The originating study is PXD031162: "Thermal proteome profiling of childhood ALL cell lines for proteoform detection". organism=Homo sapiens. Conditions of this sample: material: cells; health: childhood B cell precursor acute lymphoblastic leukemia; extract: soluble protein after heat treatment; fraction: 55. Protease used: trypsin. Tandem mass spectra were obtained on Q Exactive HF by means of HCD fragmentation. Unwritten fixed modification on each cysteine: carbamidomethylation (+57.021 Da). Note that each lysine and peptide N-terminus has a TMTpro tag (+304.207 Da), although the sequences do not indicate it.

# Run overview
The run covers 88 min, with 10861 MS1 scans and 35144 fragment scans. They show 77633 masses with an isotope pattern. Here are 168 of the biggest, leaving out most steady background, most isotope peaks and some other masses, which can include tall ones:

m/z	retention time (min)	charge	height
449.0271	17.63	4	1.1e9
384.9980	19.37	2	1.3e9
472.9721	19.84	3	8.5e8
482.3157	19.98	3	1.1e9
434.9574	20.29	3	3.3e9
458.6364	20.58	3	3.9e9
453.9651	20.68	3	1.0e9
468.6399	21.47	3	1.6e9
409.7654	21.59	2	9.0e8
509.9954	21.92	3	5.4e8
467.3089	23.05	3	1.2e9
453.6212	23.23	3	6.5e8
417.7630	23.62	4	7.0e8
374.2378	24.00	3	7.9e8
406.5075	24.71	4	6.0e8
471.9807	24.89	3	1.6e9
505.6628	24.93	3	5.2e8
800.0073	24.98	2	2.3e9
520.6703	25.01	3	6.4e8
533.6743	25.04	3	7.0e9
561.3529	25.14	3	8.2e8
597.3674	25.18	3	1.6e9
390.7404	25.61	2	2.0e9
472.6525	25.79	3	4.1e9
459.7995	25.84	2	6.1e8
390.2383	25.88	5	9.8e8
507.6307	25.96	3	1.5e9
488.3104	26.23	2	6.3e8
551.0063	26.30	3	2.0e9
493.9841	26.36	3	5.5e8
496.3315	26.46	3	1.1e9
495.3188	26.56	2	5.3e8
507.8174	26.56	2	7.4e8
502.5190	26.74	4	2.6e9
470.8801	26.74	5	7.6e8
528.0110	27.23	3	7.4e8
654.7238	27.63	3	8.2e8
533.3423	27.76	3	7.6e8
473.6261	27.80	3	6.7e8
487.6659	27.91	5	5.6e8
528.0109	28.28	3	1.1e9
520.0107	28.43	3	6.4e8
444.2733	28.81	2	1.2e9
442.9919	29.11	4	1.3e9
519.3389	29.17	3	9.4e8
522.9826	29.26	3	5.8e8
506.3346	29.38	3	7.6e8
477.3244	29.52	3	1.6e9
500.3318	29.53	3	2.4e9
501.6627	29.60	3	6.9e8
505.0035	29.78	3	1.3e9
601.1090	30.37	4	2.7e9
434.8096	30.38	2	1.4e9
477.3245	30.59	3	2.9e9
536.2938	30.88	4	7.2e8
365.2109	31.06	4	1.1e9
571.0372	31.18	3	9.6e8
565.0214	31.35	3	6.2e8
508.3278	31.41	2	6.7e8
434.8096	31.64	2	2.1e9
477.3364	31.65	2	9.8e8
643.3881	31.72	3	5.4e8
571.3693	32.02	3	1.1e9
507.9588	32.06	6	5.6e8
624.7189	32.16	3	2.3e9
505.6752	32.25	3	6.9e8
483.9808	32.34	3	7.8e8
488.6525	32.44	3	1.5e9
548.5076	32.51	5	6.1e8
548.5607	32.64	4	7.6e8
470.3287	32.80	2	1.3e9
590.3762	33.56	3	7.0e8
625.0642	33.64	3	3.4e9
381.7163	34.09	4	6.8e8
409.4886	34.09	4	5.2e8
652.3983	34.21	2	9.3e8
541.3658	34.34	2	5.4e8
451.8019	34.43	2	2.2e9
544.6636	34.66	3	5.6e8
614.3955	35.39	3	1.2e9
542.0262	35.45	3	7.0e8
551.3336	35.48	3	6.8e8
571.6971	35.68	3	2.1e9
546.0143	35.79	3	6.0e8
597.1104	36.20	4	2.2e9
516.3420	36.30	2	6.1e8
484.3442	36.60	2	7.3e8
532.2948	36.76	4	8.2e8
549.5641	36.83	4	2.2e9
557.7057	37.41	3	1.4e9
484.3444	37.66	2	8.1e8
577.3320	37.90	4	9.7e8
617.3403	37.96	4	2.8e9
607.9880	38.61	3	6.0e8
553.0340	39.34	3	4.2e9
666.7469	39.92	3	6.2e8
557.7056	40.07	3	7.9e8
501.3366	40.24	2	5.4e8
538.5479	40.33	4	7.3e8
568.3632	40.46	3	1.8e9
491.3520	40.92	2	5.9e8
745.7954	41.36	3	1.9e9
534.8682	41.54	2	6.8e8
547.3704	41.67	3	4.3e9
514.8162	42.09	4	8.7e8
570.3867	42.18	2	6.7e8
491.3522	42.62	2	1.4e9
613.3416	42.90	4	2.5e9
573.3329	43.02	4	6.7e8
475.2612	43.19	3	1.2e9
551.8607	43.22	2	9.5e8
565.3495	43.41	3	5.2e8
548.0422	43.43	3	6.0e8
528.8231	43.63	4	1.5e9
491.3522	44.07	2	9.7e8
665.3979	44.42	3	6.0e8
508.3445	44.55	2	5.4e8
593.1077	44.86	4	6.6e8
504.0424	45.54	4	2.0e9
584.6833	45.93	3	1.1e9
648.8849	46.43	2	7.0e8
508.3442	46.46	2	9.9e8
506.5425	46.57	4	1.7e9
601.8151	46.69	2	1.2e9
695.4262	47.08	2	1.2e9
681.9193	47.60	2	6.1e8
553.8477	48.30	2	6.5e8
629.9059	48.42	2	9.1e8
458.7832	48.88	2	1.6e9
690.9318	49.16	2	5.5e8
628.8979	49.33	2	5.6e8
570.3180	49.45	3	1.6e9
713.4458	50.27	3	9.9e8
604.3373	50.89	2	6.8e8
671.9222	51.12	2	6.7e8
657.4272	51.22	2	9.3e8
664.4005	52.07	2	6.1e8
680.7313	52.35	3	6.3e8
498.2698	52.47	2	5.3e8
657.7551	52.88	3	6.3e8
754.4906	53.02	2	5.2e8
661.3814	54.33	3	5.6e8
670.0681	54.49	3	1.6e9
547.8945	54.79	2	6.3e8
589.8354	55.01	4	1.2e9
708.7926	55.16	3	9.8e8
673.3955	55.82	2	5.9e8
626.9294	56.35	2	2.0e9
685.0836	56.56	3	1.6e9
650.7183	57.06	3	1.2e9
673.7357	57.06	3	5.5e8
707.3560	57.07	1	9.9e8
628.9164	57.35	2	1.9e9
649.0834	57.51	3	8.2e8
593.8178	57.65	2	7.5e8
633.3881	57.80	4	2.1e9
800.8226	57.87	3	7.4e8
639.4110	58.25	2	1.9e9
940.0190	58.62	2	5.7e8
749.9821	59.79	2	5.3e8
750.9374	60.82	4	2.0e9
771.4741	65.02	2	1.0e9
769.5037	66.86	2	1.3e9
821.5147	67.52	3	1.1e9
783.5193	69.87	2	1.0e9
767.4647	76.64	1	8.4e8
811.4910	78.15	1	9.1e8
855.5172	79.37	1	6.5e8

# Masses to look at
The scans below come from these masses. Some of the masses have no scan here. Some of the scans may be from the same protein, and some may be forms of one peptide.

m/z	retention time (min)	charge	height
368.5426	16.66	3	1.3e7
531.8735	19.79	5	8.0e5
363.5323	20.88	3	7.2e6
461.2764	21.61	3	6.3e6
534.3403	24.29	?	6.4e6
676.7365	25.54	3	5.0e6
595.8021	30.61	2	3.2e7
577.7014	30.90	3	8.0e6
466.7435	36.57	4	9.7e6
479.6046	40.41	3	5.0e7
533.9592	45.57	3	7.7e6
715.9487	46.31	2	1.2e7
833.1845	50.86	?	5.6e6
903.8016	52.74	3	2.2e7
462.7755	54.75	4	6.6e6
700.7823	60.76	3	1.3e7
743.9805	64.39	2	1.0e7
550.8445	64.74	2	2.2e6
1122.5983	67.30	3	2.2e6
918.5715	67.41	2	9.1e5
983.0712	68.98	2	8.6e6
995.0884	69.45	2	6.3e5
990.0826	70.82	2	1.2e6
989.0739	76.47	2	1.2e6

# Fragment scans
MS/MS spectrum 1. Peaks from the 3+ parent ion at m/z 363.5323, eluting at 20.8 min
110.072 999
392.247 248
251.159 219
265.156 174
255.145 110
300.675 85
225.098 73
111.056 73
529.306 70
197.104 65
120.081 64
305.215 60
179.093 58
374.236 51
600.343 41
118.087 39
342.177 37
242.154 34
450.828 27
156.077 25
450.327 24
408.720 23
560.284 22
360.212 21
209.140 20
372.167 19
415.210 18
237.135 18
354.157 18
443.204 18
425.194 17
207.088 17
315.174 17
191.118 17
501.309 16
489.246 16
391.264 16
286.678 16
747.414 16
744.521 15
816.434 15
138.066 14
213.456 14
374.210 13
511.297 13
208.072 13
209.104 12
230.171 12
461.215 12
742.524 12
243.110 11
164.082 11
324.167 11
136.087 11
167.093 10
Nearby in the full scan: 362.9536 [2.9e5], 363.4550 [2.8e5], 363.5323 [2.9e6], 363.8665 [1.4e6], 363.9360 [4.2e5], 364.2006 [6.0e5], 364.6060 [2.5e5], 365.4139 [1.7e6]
What each peak is: y1+ (118.087); y2+ (255.145); y3+ (342.177); y4+ (489.246); y5+ (560.284); b1+ (392.247); b2+ (529.306); b2++ (265.156); b3+ (600.343); b3++ (300.675); b4+ (747.414); b4++ (374.210); y2-H2O+ (237.135); y3-H2O+ (324.167); b2-H2O+ (511.297); b5-H2O+ (816.434); b5-H2O++ (408.720); a2+ (501.309); int(SH-CO) (197.104); int(SH-H2O) (207.088); int(HA) (209.104); int(SH) (225.098); int(FSH-H2O) (354.157); int(FSH) (372.167); int(HAFS) (443.204); Imm-H (110.072); Imm-F (120.081); tag ion (305.215)
Plausible peptides: {"SHAFSHV": 0.99}
From: PDZ and LIM domain protein 7 (PDLIM7, Q9NR12)

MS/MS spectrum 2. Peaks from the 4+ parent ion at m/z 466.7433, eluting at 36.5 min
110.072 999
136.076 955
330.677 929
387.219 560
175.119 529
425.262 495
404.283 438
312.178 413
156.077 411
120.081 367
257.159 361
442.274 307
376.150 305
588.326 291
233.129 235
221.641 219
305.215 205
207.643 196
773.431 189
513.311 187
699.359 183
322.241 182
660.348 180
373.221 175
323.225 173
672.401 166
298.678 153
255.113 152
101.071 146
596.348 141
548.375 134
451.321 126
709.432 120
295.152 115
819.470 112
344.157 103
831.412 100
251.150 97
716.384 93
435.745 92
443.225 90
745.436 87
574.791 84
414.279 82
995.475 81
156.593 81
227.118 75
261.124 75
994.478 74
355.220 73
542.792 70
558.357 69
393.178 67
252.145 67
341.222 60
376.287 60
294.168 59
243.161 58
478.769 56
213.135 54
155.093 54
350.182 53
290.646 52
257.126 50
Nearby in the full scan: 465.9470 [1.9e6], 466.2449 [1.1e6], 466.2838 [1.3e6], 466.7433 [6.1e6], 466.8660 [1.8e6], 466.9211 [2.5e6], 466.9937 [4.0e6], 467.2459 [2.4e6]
What each peak is: y1+ (175.119); y2+ (312.178); y2++ (156.593); y3+ (425.262); y3++ (213.135); y4+ (588.326); y5+ (716.384); y6+ (831.412); y7+ (994.478); b1+ (442.274); b1++ (221.641); b2+ (513.311); b2++ (257.159); b3+ (660.348); b3++ (330.677); b4+ (773.431); b4++ (387.219); b5++ (435.745); b7++ (574.791); y2-H2O+ (294.168); y2-NH3+ (295.152); y5-NH3+ (699.359); y5-NH3++ (350.182); b3-CH4SO+ (596.348); b4-CH4SO+ (709.432); a1+ (414.279); a4+ (745.436); int(PY-CO) (233.129); int(LH) (251.150); int(PY) (261.124); int(PYD) (376.150); Imm-Q (101.071); Imm-H (110.072); Imm-Y (136.076); tag ion (305.215); y7+ 13C (995.475)
Plausible peptides: {"HAM(+15.99)LPYDQYLHR": 0.99}
From: Glucose-6-phosphate isomerase (GPI, P06744)

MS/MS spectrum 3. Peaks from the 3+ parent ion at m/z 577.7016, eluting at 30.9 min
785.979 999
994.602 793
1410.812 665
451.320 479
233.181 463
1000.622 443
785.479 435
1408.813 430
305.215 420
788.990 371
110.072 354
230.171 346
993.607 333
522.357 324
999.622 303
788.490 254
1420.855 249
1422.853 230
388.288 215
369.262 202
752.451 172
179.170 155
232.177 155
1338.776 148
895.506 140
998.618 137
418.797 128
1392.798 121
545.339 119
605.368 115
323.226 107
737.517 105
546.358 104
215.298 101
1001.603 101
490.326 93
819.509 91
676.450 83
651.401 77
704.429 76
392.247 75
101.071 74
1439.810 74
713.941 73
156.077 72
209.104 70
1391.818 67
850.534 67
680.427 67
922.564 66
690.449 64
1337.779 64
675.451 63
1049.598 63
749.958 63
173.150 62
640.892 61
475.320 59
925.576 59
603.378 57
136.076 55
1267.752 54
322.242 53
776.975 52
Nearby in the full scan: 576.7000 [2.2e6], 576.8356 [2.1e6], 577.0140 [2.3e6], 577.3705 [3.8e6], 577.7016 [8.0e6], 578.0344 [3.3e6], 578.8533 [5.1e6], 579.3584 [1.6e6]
What each peak is: y1+ (451.320); y2+ (522.357); y3+ (651.401); y4+ (752.451); y5+ (895.506); b1+ (737.517); b1++ (369.262); b2++ (418.797); b3++ (490.326); b5++ (605.368); b6++ (640.892); tag ion (305.215)
Plausible peptides: {"KVE(+14.02)TEAK": 0.90}
From: Structural maintenance of chromosomes protein 1A (SMC1A, Q14683)

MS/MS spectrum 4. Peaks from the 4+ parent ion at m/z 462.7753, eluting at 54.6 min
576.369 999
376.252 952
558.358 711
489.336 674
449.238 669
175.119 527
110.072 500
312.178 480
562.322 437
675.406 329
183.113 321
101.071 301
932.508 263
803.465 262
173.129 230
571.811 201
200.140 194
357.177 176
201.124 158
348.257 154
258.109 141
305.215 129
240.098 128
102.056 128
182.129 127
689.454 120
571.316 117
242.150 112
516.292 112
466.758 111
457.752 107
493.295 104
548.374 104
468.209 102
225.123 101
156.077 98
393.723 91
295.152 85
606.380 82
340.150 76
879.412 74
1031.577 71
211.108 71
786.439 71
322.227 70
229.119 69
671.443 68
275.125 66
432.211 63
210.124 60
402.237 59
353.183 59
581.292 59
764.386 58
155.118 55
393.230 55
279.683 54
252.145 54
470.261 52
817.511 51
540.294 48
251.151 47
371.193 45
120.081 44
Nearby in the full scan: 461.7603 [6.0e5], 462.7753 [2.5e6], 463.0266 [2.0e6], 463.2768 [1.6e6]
What each peak is: y1+ (175.119); y2+ (312.178); y3+ (449.238); y3++ (225.123); y4+ (562.322); y5+ (675.406); y6+ (803.465); y6++ (402.237); y7+ (932.508); y7++ (466.758); y8+ (1031.577); y8++ (516.292); b1+ (376.252); b2+ (489.336); b3+ (576.369); b4+ (689.454); b5+ (817.511); y2-NH3+ (295.152); y3-NH3+ (432.211); y6-NH3+ (786.439); y6-NH3++ (393.723); y7-H2O++ (457.752); y9-H2O++ (571.316); y9-NH3++ (571.811); b3-H2O+ (558.358); b4-H2O+ (671.443); a1+ (348.257); a3+ (548.374); int(LS-CO) (173.129); int(LS-H2O) (183.113); int(LS) (201.124); int(VE-H2O) (211.108); int(VE) (229.119); int(EQ-H2O) (240.098); int(LQ) (242.150); int(LH) (251.151); int(EQ) (258.109); int(HH) (275.125); int(EQL-H2O) (353.183); int(QVE) (357.177); int(EQL) (371.193); int(LQVE) (470.261); Imm-Q (101.071); Imm-E (102.056); Imm-H (110.072); tag ion (305.215)
Plausible peptides: {"ALSLQVEQLLHHR": 0.99}
From: Spermidine synthase (SRM, P19623)

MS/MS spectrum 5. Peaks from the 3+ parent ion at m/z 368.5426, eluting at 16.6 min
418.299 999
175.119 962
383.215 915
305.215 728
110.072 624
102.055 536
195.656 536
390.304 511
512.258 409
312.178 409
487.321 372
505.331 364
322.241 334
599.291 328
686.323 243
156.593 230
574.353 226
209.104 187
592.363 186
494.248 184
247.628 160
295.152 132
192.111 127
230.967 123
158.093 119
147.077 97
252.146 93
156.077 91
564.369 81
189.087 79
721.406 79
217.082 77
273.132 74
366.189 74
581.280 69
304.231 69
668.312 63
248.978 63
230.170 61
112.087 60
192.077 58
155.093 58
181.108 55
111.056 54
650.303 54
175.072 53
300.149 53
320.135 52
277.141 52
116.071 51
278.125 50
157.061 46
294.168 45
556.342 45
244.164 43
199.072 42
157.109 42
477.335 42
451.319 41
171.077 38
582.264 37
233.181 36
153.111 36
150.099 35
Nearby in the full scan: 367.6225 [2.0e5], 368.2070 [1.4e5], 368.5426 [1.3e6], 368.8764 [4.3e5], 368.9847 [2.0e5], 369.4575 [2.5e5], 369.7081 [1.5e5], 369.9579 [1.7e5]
What each peak is: y1+ (175.119); y2+ (312.178); y2++ (156.593); y3+ (383.215); y3++ (192.111); y4+ (512.258); y5+ (599.291); y5++ (300.149); y6+ (686.323); b1+ (418.299); b2+ (505.331); b3+ (592.363); b4+ (721.406); y1-H2O+ (157.109); y1-NH3+ (158.093); y2-H2O+ (294.168); y2-NH3+ (295.152); y3-NH3+ (366.189); y4-H2O+ (494.248); y4-H2O++ (247.628); y5-H2O+ (581.280); y5-NH3+ (582.264); y6-H2O+ (668.312); b2-H2O+ (487.321); b3-H2O+ (574.353); a1+ (390.304); a2+ (477.335); a3+ (564.369); int(SS-CO) (147.077); int(SS-H2O) (157.061); int(SS) (175.072); int(AH-CO) (181.108); int(SE-CO) (189.087); int(SE-H2O) (199.072); int(AH) (209.104); int(SE) (217.082); Imm-E (102.055); Imm-H (110.072); Imm-R-NH3 (112.087); tag ion (305.215)
Plausible peptides: {"ISSEAHR": 0.99}
From: Xaa-Pro dipeptidase (PEPD, P12955)

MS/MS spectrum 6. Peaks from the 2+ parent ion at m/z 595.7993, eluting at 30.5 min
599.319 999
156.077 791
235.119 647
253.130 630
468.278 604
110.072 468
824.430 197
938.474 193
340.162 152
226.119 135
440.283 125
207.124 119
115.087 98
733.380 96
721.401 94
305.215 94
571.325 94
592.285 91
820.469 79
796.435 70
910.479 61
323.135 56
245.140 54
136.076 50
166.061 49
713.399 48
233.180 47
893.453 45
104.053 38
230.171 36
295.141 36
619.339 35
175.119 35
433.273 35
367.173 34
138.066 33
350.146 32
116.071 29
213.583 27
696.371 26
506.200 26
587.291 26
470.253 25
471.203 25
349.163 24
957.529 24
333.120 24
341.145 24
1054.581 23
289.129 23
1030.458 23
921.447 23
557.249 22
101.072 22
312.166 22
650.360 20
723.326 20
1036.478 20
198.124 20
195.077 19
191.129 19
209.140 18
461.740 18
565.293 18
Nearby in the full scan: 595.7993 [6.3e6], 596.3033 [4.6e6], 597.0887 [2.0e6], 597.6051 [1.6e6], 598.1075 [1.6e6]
What each peak is: y1+ (156.077); y2+ (253.130); y3+ (367.173); y5+ (592.285); y6+ (723.326); b1+ (468.278); b2+ (599.319); b3+ (696.371); b4+ (824.430); b5+ (938.474); y1-H2O+ (138.066); y2-H2O+ (235.119); y3-H2O+ (349.163); y3-NH3+ (350.146); b5-NH3+ (921.447); a1+ (440.283); a2+ (571.325); a4+ (796.435); a5+ (910.479); p-NH3++ (587.291); int(PQ-CO) (198.124); int(PQ) (226.119); int(PQN) (340.162); int(MPQN) (471.203); Imm-Q (101.072); Imm-M (104.053); Imm-H (110.072); Imm-Y (136.076); tag ion (305.215)
Plausible peptides: {"YMPQNPH": 0.90}
From: Histone-binding protein RBBP7 (RBBP7, Q16576)

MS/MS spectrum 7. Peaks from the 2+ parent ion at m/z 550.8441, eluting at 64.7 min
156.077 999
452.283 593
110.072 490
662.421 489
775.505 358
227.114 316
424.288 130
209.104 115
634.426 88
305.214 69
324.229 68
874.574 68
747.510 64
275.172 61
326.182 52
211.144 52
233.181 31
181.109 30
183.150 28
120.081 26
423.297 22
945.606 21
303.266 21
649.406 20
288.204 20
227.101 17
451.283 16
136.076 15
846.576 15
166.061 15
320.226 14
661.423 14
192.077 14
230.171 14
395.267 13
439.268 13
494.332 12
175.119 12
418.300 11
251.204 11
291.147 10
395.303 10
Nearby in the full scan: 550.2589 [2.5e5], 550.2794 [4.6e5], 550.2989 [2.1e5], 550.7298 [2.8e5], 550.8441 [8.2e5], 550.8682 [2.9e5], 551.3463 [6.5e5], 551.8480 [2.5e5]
What each peak is: y1+ (156.077); y2+ (227.114); y3+ (326.182); y4+ (439.268); y6+ (649.406); b1+ (452.283); b3+ (662.421); b4+ (775.505); b5+ (874.574); b6+ (945.606); y2-H2O+ (209.104); a1+ (424.288); a3+ (634.426); a4+ (747.510); a5+ (846.576); int(PL-CO) (183.150); int(PL) (211.144); int(PLL) (324.229); int(PLLV) (423.297); int(PLLVA) (494.332); Imm-H (110.072); Imm-F (120.081); tag ion (305.214)
Plausible peptides: {"FPLLVAH": 0.95}
From: E3 ubiquitin-protein ligase MYCBP2 (MYCBP2, O75592)

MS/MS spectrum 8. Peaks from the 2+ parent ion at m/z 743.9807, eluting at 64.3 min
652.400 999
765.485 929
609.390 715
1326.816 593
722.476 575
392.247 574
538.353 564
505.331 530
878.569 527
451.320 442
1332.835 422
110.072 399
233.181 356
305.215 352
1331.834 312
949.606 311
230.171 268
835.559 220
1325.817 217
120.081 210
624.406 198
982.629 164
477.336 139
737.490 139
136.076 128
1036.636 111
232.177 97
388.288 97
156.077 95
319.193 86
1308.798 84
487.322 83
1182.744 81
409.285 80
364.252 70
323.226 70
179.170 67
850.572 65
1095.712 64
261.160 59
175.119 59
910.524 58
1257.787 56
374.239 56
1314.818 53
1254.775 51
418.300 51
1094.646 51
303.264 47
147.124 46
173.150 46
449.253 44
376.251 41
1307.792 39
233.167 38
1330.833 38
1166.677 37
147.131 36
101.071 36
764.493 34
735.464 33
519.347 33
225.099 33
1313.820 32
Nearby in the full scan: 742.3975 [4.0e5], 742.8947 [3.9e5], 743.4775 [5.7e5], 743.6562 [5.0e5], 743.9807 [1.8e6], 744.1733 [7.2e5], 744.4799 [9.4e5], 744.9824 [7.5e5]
What each peak is: y1+ (451.320); y2+ (538.353); y3+ (609.390); y4+ (722.476); y5+ (835.559); y6+ (982.629); y7+ (1095.712); b1+ (392.247); b2+ (505.331); b3+ (652.400); b4+ (765.485); b5+ (878.569); b6+ (949.606); b7+ (1036.636); b2-H2O+ (487.322); a1+ (364.252); a2+ (477.336); a3+ (624.406); a4+ (737.490); a5+ (850.572); p-NH3++ (735.464); int(LF-CO) (233.167); int(LF) (261.160); Imm-F (120.081); tag ion (305.215)
Plausible peptides: {"SLFIIASK": 0.99}
From: Glucose-6-phosphate isomerase (GPI, P06744)

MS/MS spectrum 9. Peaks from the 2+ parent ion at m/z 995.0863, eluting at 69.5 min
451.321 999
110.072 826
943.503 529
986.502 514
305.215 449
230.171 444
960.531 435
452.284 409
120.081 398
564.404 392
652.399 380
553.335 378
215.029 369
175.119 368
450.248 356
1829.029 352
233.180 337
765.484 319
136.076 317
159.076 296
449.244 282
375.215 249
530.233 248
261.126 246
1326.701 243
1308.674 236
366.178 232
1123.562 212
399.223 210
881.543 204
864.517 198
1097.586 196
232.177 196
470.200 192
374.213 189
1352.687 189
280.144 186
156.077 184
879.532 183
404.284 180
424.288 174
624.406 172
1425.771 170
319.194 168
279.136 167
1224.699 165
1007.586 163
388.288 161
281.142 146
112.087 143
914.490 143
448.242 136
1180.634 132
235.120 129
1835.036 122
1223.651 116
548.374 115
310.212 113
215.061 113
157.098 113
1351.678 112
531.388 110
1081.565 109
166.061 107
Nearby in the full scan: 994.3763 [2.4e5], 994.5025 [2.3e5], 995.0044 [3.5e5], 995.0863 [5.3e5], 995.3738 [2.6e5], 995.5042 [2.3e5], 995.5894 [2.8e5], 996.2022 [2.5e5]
What each peak is: y1+ (451.321); y2+ (564.404); y4+ (881.543); y7+ (1224.699); b1+ (452.284); b2+ (553.335); b3+ (652.399); b4+ (765.484); b5+ (879.532); b6+ (1007.586); b8+ (1326.701); b9+ (1425.771); y4-NH3+ (864.517); a1+ (424.288); a3+ (624.406); Imm-F (120.081); tag ion (305.215)
Plausible peptides: {"FTVLNQTW(+31.99)VLK": 0.90}
From: Zinc finger TRAF-type-containing protein 1 (ZFTRAF1, P0DTL6)

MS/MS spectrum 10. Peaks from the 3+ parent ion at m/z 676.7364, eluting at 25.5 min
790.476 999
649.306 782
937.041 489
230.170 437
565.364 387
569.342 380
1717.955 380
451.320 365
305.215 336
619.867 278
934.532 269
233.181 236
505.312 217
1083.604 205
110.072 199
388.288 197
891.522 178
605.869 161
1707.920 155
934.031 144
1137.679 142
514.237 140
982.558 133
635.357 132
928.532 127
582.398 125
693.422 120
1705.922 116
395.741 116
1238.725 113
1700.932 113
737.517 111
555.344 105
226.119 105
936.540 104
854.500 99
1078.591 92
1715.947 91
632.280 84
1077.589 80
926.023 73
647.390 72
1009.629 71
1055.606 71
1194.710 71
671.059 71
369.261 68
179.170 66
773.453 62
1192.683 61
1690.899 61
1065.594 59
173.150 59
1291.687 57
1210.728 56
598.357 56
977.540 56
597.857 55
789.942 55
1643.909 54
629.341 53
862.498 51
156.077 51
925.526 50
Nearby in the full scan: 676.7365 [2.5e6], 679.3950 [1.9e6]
What each peak is: y1+ (451.320); y2+ (598.357); y4+ (891.522); y7+ (1291.687); b1+ (737.517); b1++ (369.261); b3+ (1009.629); b3++ (505.312); b4+ (1137.679); b4++ (569.342); b5++ (647.390); p-NH3+++ (671.059); Imm-H (110.072); tag ion (305.215)
Plausible peptides: {"KE(+14.02)EQRHM(+15.99)K": 0.45, "KEE(+14.02)QRHM(+15.99)K": 0.45}
The site of the modification is ambiguous.
From: Structural maintenance of chromosomes protein 1A (SMC1A, Q14683)

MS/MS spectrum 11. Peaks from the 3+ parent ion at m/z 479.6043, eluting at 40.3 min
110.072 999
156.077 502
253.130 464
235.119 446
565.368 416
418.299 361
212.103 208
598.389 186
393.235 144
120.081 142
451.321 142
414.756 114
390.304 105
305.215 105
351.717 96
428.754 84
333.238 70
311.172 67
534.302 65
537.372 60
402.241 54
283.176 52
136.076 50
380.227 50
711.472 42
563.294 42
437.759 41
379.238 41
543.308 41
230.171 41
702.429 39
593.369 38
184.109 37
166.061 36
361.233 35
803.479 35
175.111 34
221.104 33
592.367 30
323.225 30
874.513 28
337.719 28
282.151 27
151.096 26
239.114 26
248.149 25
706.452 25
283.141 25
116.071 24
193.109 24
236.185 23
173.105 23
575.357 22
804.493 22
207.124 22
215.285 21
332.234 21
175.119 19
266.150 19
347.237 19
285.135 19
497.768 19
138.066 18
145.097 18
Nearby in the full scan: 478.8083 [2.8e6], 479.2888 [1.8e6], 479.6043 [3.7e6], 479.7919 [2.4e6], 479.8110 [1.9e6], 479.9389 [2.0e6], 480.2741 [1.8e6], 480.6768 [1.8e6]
What each peak is: y1+ (156.077); y2+ (253.130); y5+ (563.294); y5++ (282.151); b1+ (418.299); b2+ (565.368); b3+ (702.429); b3++ (351.717); b4+ (803.479); b4++ (402.241); b5+ (874.513); b5++ (437.759); b7++ (543.308); y1-H2O+ (138.066); y2-H2O+ (235.119); b4-H2O++ (393.235); b5-H2O++ (428.754); b7-H2O++ (534.302); a1+ (390.304); a2+ (537.372); int(PN-CO) (184.109); int(PN) (212.103); int(HT-H2O) (221.104); int(HT) (239.114); int(APN) (283.141); int(FH) (285.135); int(PNV) (311.172); Imm-H (110.072); Imm-F (120.081); tag ion (305.215)
Plausible peptides: {"LFHTAPNVPH": 0.99}
From: Methionine aminopeptidase 1 (METAP1, P53582)

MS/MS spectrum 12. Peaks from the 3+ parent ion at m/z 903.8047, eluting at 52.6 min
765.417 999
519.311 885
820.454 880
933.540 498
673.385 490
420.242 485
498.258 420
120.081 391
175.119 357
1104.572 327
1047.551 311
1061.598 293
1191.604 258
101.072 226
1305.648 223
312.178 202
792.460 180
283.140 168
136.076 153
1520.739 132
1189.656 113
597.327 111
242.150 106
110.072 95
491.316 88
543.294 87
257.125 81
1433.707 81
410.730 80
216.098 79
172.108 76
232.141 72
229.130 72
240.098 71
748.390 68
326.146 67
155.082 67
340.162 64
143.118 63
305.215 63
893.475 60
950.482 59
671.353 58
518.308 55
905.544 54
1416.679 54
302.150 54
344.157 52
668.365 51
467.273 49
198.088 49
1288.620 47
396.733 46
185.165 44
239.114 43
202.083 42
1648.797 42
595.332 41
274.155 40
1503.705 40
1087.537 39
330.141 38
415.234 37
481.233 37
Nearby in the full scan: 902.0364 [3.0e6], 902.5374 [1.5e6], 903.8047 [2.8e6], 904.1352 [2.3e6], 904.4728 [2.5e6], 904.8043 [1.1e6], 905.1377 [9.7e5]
What each peak is: y1+ (175.119); y2+ (312.178); y3+ (498.258); y4+ (597.327); y5+ (668.365); y6+ (765.417); y7+ (893.475); y9+ (1047.551); y10+ (1104.572); y11+ (1191.604); y12+ (1305.648); y13+ (1433.707); y14+ (1520.739); y15+ (1648.797); b1+ (420.242); b2+ (519.311); b4+ (673.385); b5+ (820.454); b6+ (933.540); b7+ (1061.598); b8+ (1189.656); y3-NH3+ (481.233); y6-NH3+ (748.390); y10-NH3+ (1087.537); y12-NH3+ (1288.620); y13-NH3+ (1416.679); y14-NH3+ (1503.705); a2+ (491.316); a5+ (792.460); a6+ (905.544); int(PG) (155.082); int(QS-H2O) (198.088); int(NS) (202.083); int(QS) (216.098); int(QQ-CO) (229.130); int(LQ) (242.150); int(QQ) (257.125); int(PGQ) (283.140); int(PGF) (302.150); int(QQS-H2O) (326.146); int(SQN) (330.141); int(GPGQ) (340.162); int(QQS) (344.157); int(PGFL) (415.234); int(PGFLQ) (543.294); int(PGFLQQ) (671.353); Imm-Q (101.072); Imm-H (110.072); Imm-F (120.081); tag ion (305.215)
Plausible peptides: {"DVPGFLQQSQNSGPGQPAVWHR": 0.99}
From: 26S proteasome non-ATPase regulatory subunit 13 (PSMD13, Q9UNM6)

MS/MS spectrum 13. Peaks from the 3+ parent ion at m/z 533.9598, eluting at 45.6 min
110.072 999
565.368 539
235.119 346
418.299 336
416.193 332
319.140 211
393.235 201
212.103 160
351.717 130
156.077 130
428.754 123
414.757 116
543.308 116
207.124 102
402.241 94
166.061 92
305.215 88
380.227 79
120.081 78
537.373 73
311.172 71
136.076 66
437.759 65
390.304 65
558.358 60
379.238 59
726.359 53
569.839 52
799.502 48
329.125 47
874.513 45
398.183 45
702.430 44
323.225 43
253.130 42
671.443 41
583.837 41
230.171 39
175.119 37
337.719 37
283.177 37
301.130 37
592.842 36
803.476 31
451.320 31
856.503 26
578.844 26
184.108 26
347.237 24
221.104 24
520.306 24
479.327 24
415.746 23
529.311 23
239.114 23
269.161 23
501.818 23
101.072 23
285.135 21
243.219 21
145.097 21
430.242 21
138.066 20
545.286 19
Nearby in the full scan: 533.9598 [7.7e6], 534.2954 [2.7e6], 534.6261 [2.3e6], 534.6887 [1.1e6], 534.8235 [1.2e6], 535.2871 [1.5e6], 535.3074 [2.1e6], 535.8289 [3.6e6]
Compared with scan 11, this peptide measures about 163.07 Da heavier. Shared peaks include that scan's b2+, b3+, b3++, b4+, b4++, b5+, b5++ and b7++. Shifted by that mass: scan 11's y1+ to 319.140 (y2+ here), y2+ to 416.193 (y3+ here), y5+ to 726.359 (y6+ here).
What each peak is: y2+ (319.140); y3+ (416.193); y6+ (726.359); b1+ (418.299); b2+ (565.368); b3+ (702.430); b3++ (351.717); b4+ (803.476); b4++ (402.241); b5+ (874.513); b5++ (437.759); b7++ (543.308); b8++ (592.842); y2-H2O+ (301.130); y3-H2O+ (398.183); b4-H2O++ (393.235); b5-H2O+ (856.503); b5-H2O++ (428.754); b8-H2O++ (583.837); a1+ (390.304); a2+ (537.373); int(PN-CO) (184.108); int(PH-CO) (207.124); int(PN) (212.103); int(HT-H2O) (221.104); int(PH) (235.119); int(HT) (239.114); int(FH) (285.135); int(PNV) (311.172); int(PNVPH) (545.286); Imm-H (110.072); Imm-F (120.081); Imm-Y (136.076); tag ion (305.215)
Plausible peptides: {"LFHTAPNVPHY": 0.99}
From: Methionine aminopeptidase 1 (METAP1, P53582)

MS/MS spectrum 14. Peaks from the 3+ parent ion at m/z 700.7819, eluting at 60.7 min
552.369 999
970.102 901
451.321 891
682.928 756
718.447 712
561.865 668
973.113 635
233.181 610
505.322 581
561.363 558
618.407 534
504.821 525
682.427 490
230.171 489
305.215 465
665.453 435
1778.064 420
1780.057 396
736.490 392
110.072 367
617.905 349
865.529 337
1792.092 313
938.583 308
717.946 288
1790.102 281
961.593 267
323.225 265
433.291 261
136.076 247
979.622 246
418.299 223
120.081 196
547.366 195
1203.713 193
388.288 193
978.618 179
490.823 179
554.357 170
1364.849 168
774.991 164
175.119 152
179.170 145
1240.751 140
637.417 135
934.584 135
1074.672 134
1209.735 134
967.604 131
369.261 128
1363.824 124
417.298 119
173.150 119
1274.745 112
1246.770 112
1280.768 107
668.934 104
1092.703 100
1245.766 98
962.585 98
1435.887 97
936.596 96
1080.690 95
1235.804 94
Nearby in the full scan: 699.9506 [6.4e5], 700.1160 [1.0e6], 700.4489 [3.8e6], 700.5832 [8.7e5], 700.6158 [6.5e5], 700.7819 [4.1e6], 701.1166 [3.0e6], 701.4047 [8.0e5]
What each peak is: y1+ (451.321); y2+ (552.369); y3+ (665.453); y5+ (865.529); y6+ (978.618); b3++ (505.322); b4++ (561.865); b5+ (1235.804); b5++ (618.407); b7+ (1435.887); b7++ (718.447); b8++ (774.991); y6-NH3+ (961.593); y7-NH3+ (1074.672); tag ion (305.215)
Plausible peptides: {"R(+0.98)KDILAELTK": 0.20, "R(+0.98)KDILEALTK": 0.10, "none of these": 0.70}
The peaks leave doubt about the order of one residue pair.
From: E3 ubiquitin-protein ligase RNF123 (RNF123, Q5XPI4), if the peptide is right

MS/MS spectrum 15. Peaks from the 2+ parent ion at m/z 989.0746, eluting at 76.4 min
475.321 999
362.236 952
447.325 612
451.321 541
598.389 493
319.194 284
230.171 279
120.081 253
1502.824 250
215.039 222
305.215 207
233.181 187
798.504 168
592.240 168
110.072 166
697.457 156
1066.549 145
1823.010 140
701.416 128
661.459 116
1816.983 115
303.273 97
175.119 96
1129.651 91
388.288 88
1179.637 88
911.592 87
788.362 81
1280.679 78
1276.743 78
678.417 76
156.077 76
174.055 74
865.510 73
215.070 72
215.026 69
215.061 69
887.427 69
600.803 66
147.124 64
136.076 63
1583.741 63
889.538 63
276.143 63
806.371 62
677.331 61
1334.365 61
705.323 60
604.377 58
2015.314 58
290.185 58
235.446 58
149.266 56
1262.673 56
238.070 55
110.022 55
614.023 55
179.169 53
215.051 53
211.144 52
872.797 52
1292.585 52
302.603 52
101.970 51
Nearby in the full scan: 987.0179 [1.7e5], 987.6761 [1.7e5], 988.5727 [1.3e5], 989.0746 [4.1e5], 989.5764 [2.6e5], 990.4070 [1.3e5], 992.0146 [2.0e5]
What each peak is: y1+ (451.321); y2+ (598.389); y3+ (697.457); y4+ (798.504); y5+ (911.592); y6+ (1129.651); y9+ (1502.824); b1+ (362.236); b2+ (475.321); b4+ (701.416); b6+ (1066.549); b7+ (1179.637); b8+ (1280.679); b8-H2O+ (1262.673); a2+ (447.325); int(IP) (211.144); int(PEFW(+31.99)) (592.240); int(PEFW(+31.99)L) (705.323); int(PEFW(+31.99)LT) (806.371); Imm-F (120.081); tag ion (305.215)
Plausible peptides: {"GIPEFW(+31.99)LTVFK": 0.90}
From: Nucleosome assembly protein 1-like 1 (NAP1L1, P55209)

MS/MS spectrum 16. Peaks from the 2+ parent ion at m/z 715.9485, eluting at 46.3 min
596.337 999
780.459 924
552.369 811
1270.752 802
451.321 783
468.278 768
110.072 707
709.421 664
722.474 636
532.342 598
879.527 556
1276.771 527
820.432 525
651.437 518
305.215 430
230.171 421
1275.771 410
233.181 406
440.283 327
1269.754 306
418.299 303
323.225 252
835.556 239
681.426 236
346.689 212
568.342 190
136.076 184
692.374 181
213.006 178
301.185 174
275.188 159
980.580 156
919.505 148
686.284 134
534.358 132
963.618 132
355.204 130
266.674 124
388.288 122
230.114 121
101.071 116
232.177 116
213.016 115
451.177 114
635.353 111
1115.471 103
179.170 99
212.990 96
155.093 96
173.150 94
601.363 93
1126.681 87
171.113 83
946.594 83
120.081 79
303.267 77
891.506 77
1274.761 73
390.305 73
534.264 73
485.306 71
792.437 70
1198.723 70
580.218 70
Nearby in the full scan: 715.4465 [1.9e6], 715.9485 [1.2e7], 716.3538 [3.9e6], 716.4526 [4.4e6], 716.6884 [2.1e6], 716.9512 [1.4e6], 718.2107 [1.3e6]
What each peak is: y1+ (451.321); y2+ (552.369); y3+ (651.437); y4+ (722.474); y5+ (835.556); y6+ (963.618); b1+ (468.278); b2+ (596.337); b3+ (709.421); b4+ (780.459); b5+ (879.527); b6+ (980.580); y2-H2O+ (534.358); y6-NH3+ (946.594); a1+ (440.283); a2+ (568.342); a3+ (681.426); int(AV) (171.113); Imm-Q (101.071); Imm-Y (136.076); tag ion (305.215)
Plausible peptides: {"YQIAVTK": 0.90, "YQLAVTK": 0.05}
I/L variants: identical fragment masses.
From: Structural maintenance of chromosomes protein 1A (SMC1A, Q14683) (or a close relative)

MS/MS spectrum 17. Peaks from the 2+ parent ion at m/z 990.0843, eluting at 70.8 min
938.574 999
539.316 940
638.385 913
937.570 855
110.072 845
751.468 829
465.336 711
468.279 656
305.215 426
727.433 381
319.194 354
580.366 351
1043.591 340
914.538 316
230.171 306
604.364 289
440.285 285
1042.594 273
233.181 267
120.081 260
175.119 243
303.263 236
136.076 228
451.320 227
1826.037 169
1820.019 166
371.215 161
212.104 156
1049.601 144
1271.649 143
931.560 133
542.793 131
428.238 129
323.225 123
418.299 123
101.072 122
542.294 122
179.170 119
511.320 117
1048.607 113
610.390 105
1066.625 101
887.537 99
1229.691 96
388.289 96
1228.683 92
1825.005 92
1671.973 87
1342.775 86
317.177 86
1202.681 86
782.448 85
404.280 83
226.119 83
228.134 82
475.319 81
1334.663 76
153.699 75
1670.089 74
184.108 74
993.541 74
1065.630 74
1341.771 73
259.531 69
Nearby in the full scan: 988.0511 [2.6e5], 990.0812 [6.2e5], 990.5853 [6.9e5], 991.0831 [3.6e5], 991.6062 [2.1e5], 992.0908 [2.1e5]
What each peak is: none
Plausible peptides: unidentified

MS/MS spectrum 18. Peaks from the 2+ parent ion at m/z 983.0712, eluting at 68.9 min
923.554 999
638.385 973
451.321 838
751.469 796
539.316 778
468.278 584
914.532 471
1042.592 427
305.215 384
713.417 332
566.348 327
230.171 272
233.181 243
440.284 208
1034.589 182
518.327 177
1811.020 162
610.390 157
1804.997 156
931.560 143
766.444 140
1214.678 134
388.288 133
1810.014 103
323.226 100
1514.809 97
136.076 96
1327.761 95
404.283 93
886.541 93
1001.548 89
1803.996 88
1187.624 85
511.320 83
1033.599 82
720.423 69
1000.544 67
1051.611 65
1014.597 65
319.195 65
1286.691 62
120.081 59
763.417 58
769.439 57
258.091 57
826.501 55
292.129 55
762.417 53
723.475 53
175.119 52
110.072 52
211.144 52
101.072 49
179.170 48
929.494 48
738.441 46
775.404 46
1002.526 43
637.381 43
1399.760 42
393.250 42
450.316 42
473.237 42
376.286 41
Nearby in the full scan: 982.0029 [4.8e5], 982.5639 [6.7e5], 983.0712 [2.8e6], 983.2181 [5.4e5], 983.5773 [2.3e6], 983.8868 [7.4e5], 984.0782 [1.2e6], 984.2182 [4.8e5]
What each peak is: y1+ (451.321); y2+ (566.348); y3+ (713.417); y4+ (826.501); y5+ (923.554); y6+ (1051.611); y7+ (1214.678); y8+ (1327.761); b1+ (468.278); b2+ (539.316); b3+ (638.385); b4+ (751.469); b5+ (914.532); b6+ (1042.592); y6-H2O+ (1033.599); y6-NH3+ (1034.589); a1+ (440.284); a2+ (511.320); a3+ (610.390); a4+ (723.475); a5+ (886.541); a6+ (1014.597); int(PL) (211.144); int(YQ) (292.129); int(PLFD) (473.237); Imm-Q (101.072); Imm-F (120.081); Imm-Y (136.076); tag ion (305.215)
Plausible peptides: {"YAVLYQPLFDK": 0.99}
From: Nucleosome assembly protein 1-like 1 (NAP1L1, P55209)

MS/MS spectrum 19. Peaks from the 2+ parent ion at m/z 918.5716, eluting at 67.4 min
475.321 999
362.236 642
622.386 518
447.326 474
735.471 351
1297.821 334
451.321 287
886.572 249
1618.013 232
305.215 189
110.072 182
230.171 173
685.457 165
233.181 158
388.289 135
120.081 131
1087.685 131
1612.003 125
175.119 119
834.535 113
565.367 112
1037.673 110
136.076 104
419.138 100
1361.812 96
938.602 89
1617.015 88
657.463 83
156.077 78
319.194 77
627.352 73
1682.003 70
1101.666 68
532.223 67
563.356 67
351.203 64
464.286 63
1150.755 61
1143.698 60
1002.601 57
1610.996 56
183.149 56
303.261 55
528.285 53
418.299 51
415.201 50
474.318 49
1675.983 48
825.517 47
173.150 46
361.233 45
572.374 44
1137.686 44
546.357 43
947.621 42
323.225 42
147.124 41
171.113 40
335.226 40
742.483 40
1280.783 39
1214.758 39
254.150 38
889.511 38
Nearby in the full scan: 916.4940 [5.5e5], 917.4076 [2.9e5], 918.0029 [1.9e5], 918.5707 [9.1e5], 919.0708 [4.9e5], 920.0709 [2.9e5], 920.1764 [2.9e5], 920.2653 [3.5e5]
What each peak is: y1+ (451.321); y2+ (565.367); y3+ (622.386); y4+ (735.471); y5+ (834.535); y6+ (947.621); y6++ (474.318); y10+ (1361.812); b1+ (362.236); b2+ (475.321); b3+ (572.374); b4+ (685.457); b5+ (742.483); b6+ (889.511); b7+ (1002.601); b8+ (1101.666); b9+ (1214.758); y8-CH4SO+ (1087.685); y10-CH4SO+ (1297.821); b6-CH4SO+ (825.517); b7-CH4SO+ (938.602); b8-CH4SO+ (1037.673); b9-CH4SO+ (1150.755); a2+ (447.326); a4+ (657.463); p-CH4SO++ (886.572); int(IG) (171.113); int(PIGM(+15.99)) (415.201); int(PIGM(+15.99)L) (528.285); int(PIGM(+15.99)LV) (627.352); tag ion (305.215)
Plausible peptides: {"GIPIGM(+15.99)LVLGNK": 0.99}
From: E3 ubiquitin-protein ligase MYCBP2 (MYCBP2, O75592)

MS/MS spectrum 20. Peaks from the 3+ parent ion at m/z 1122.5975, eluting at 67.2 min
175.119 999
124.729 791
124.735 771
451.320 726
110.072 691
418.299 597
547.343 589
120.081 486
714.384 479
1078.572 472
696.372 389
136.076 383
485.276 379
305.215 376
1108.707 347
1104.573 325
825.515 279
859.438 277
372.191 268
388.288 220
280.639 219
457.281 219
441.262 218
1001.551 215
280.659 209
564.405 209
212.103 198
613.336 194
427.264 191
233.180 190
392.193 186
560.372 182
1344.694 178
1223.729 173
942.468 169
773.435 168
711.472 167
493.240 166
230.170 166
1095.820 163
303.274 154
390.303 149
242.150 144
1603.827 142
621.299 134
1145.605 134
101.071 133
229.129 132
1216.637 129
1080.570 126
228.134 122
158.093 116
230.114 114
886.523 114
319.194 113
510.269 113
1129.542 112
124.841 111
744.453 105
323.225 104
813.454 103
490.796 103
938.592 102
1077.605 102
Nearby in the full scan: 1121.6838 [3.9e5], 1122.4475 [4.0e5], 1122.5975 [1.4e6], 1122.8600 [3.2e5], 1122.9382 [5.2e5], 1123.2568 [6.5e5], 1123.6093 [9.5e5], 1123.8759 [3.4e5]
What each peak is: y1+ (451.320); y2+ (564.405); y3+ (711.472); y4+ (825.515); y5+ (938.592); y7+ (1108.707); y8+ (1223.729); b1+ (418.299); b2+ (547.343); b4+ (773.435); b5+ (886.523); b6+ (1001.551); b8+ (1145.605); b9+ (1216.637); b10+ (1344.694); b15++ (942.468); b19++ (1129.542); a1+ (390.303); Imm-Q (101.071); Imm-H (110.072); Imm-F (120.081); tag ion (305.215)
Plausible peptides: {"IEPELDGSAQVTSHDASTN(+0.98)GLINFIK": 0.98}
From: Glucose-6-phosphate isomerase (GPI, P06744)

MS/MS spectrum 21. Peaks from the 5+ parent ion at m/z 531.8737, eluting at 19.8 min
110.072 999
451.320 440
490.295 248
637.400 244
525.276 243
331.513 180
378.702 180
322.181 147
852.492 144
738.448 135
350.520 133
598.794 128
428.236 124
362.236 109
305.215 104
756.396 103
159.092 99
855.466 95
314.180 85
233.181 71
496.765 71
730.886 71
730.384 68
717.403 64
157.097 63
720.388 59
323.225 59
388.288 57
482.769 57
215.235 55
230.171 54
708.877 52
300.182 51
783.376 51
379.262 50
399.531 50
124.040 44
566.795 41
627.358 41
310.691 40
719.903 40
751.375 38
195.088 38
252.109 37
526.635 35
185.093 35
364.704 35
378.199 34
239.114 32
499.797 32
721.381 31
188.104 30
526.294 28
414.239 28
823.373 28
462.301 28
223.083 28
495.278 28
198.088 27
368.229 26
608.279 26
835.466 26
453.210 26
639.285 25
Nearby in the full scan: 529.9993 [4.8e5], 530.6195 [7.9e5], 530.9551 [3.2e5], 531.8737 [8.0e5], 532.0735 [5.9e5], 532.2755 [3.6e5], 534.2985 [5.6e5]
What each peak is: y1+ (451.320); y2+ (637.400); y3+ (738.448); y4+ (852.492); y5++ (495.278); y10++ (730.384); b1+ (362.236); b2+ (490.295); b3+ (627.358); b3++ (314.180); b4+ (756.396); b4++ (378.702); b5+ (855.466); b5++ (428.236); b6++ (496.765); b6+++ (331.513); b7++ (525.276); b7+++ (350.520); b8++ (598.794); b8+++ (399.531); b12++ (783.376); y2-NH3++ (310.691); y4-NH3+ (835.466); y10-H2O++ (721.381); a2+ (462.301); int(PS-CO) (157.097); int(PS) (185.093); int(HG) (195.088); int(TH) (239.114); int(HN) (252.109); int(PSANTH) (608.279); Imm-H (110.072); Imm-W (159.092); tag ion (305.215); y10++ 13C (730.886)
Plausible peptides: {"GQHEVHGM(+15.99)PSANTHNTWK": 0.99}
From: Stromal cell-derived factor 2-like protein 1 (SDF2L1, Q9HCN8)

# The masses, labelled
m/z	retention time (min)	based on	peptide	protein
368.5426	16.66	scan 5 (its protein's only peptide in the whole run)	ISSEAHR	PEPD (rests on one peptide)
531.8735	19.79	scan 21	GQHEVHGM(+15.99)PSANTHNTWK	SDF2L1
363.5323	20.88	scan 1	SHAFSHV	PDLIM7
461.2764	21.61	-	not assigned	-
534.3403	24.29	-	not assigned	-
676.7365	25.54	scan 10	KE(+14.02)EQRHM(+15.99)K (site uncertain)	SMC1A
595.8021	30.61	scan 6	YMPQNPH	RBBP7
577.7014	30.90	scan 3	KVE(+14.02)TEAK	SMC1A
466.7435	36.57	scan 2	HAM(+15.99)LPYDQYLHR	GPI
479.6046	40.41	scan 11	LFHTAPNVPH	METAP1
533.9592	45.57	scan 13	LFHTAPNVPHY	METAP1
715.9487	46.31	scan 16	YQIAVTK	SMC1A (or a close relative)
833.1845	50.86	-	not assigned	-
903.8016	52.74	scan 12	DVPGFLQQSQNSGPGQPAVWHR	PSMD13
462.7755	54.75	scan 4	ALSLQVEQLLHHR	SRM
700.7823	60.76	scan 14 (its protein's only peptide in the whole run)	R(+0.98)KDILAELTK (only a guess)	RNF123, if the peptide is right (rests on one peptide)
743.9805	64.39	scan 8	SLFIIASK	GPI
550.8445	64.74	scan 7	FPLLVAH	MYCBP2
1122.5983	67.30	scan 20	IEPELDGSAQVTSHDASTN(+0.98)GLINFIK	GPI
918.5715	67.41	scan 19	GIPIGM(+15.99)LVLGNK	MYCBP2
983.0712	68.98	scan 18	YAVLYQPLFDK	NAP1L1
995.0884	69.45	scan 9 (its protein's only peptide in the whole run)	FTVLNQTW(+31.99)VLK	ZFTRAF1 (rests on one peptide)
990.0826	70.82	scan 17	not assigned	-
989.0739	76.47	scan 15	GIPEFW(+31.99)LTVFK	NAP1L1

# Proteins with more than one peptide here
- Scans 2, 8 and 20: 3 peptides of Glucose-6-phosphate isomerase (GPI, P06744). These scans cover residues 204-211, 336-347 and 525-550 of its 558 residues.
- Scans 3, 10 and 16: 3 peptides of Structural maintenance of chromosomes protein 1A (SMC1A, Q14683). These scans cover residues 414-420, 530-536 and 854-861 of its 1233 residues. 1 of the peptides could also come from a close relative.
- Scans 7 and 19: 2 peptides of E3 ubiquitin-protein ligase MYCBP2 (MYCBP2, O75592). These scans cover residues 1635-1641 and 2611-2622 of its 4678 residues.
- Scans 11 and 13: 2 peptides of Methionine aminopeptidase 1 (METAP1, P53582). These scans cover residues 299-309 of its 386 residues.
- Scans 15 and 18: 2 peptides of Nucleosome assembly protein 1-like 1 (NAP1L1, P55209). These scans cover residues 106-116 and 166-176 of its 391 residues.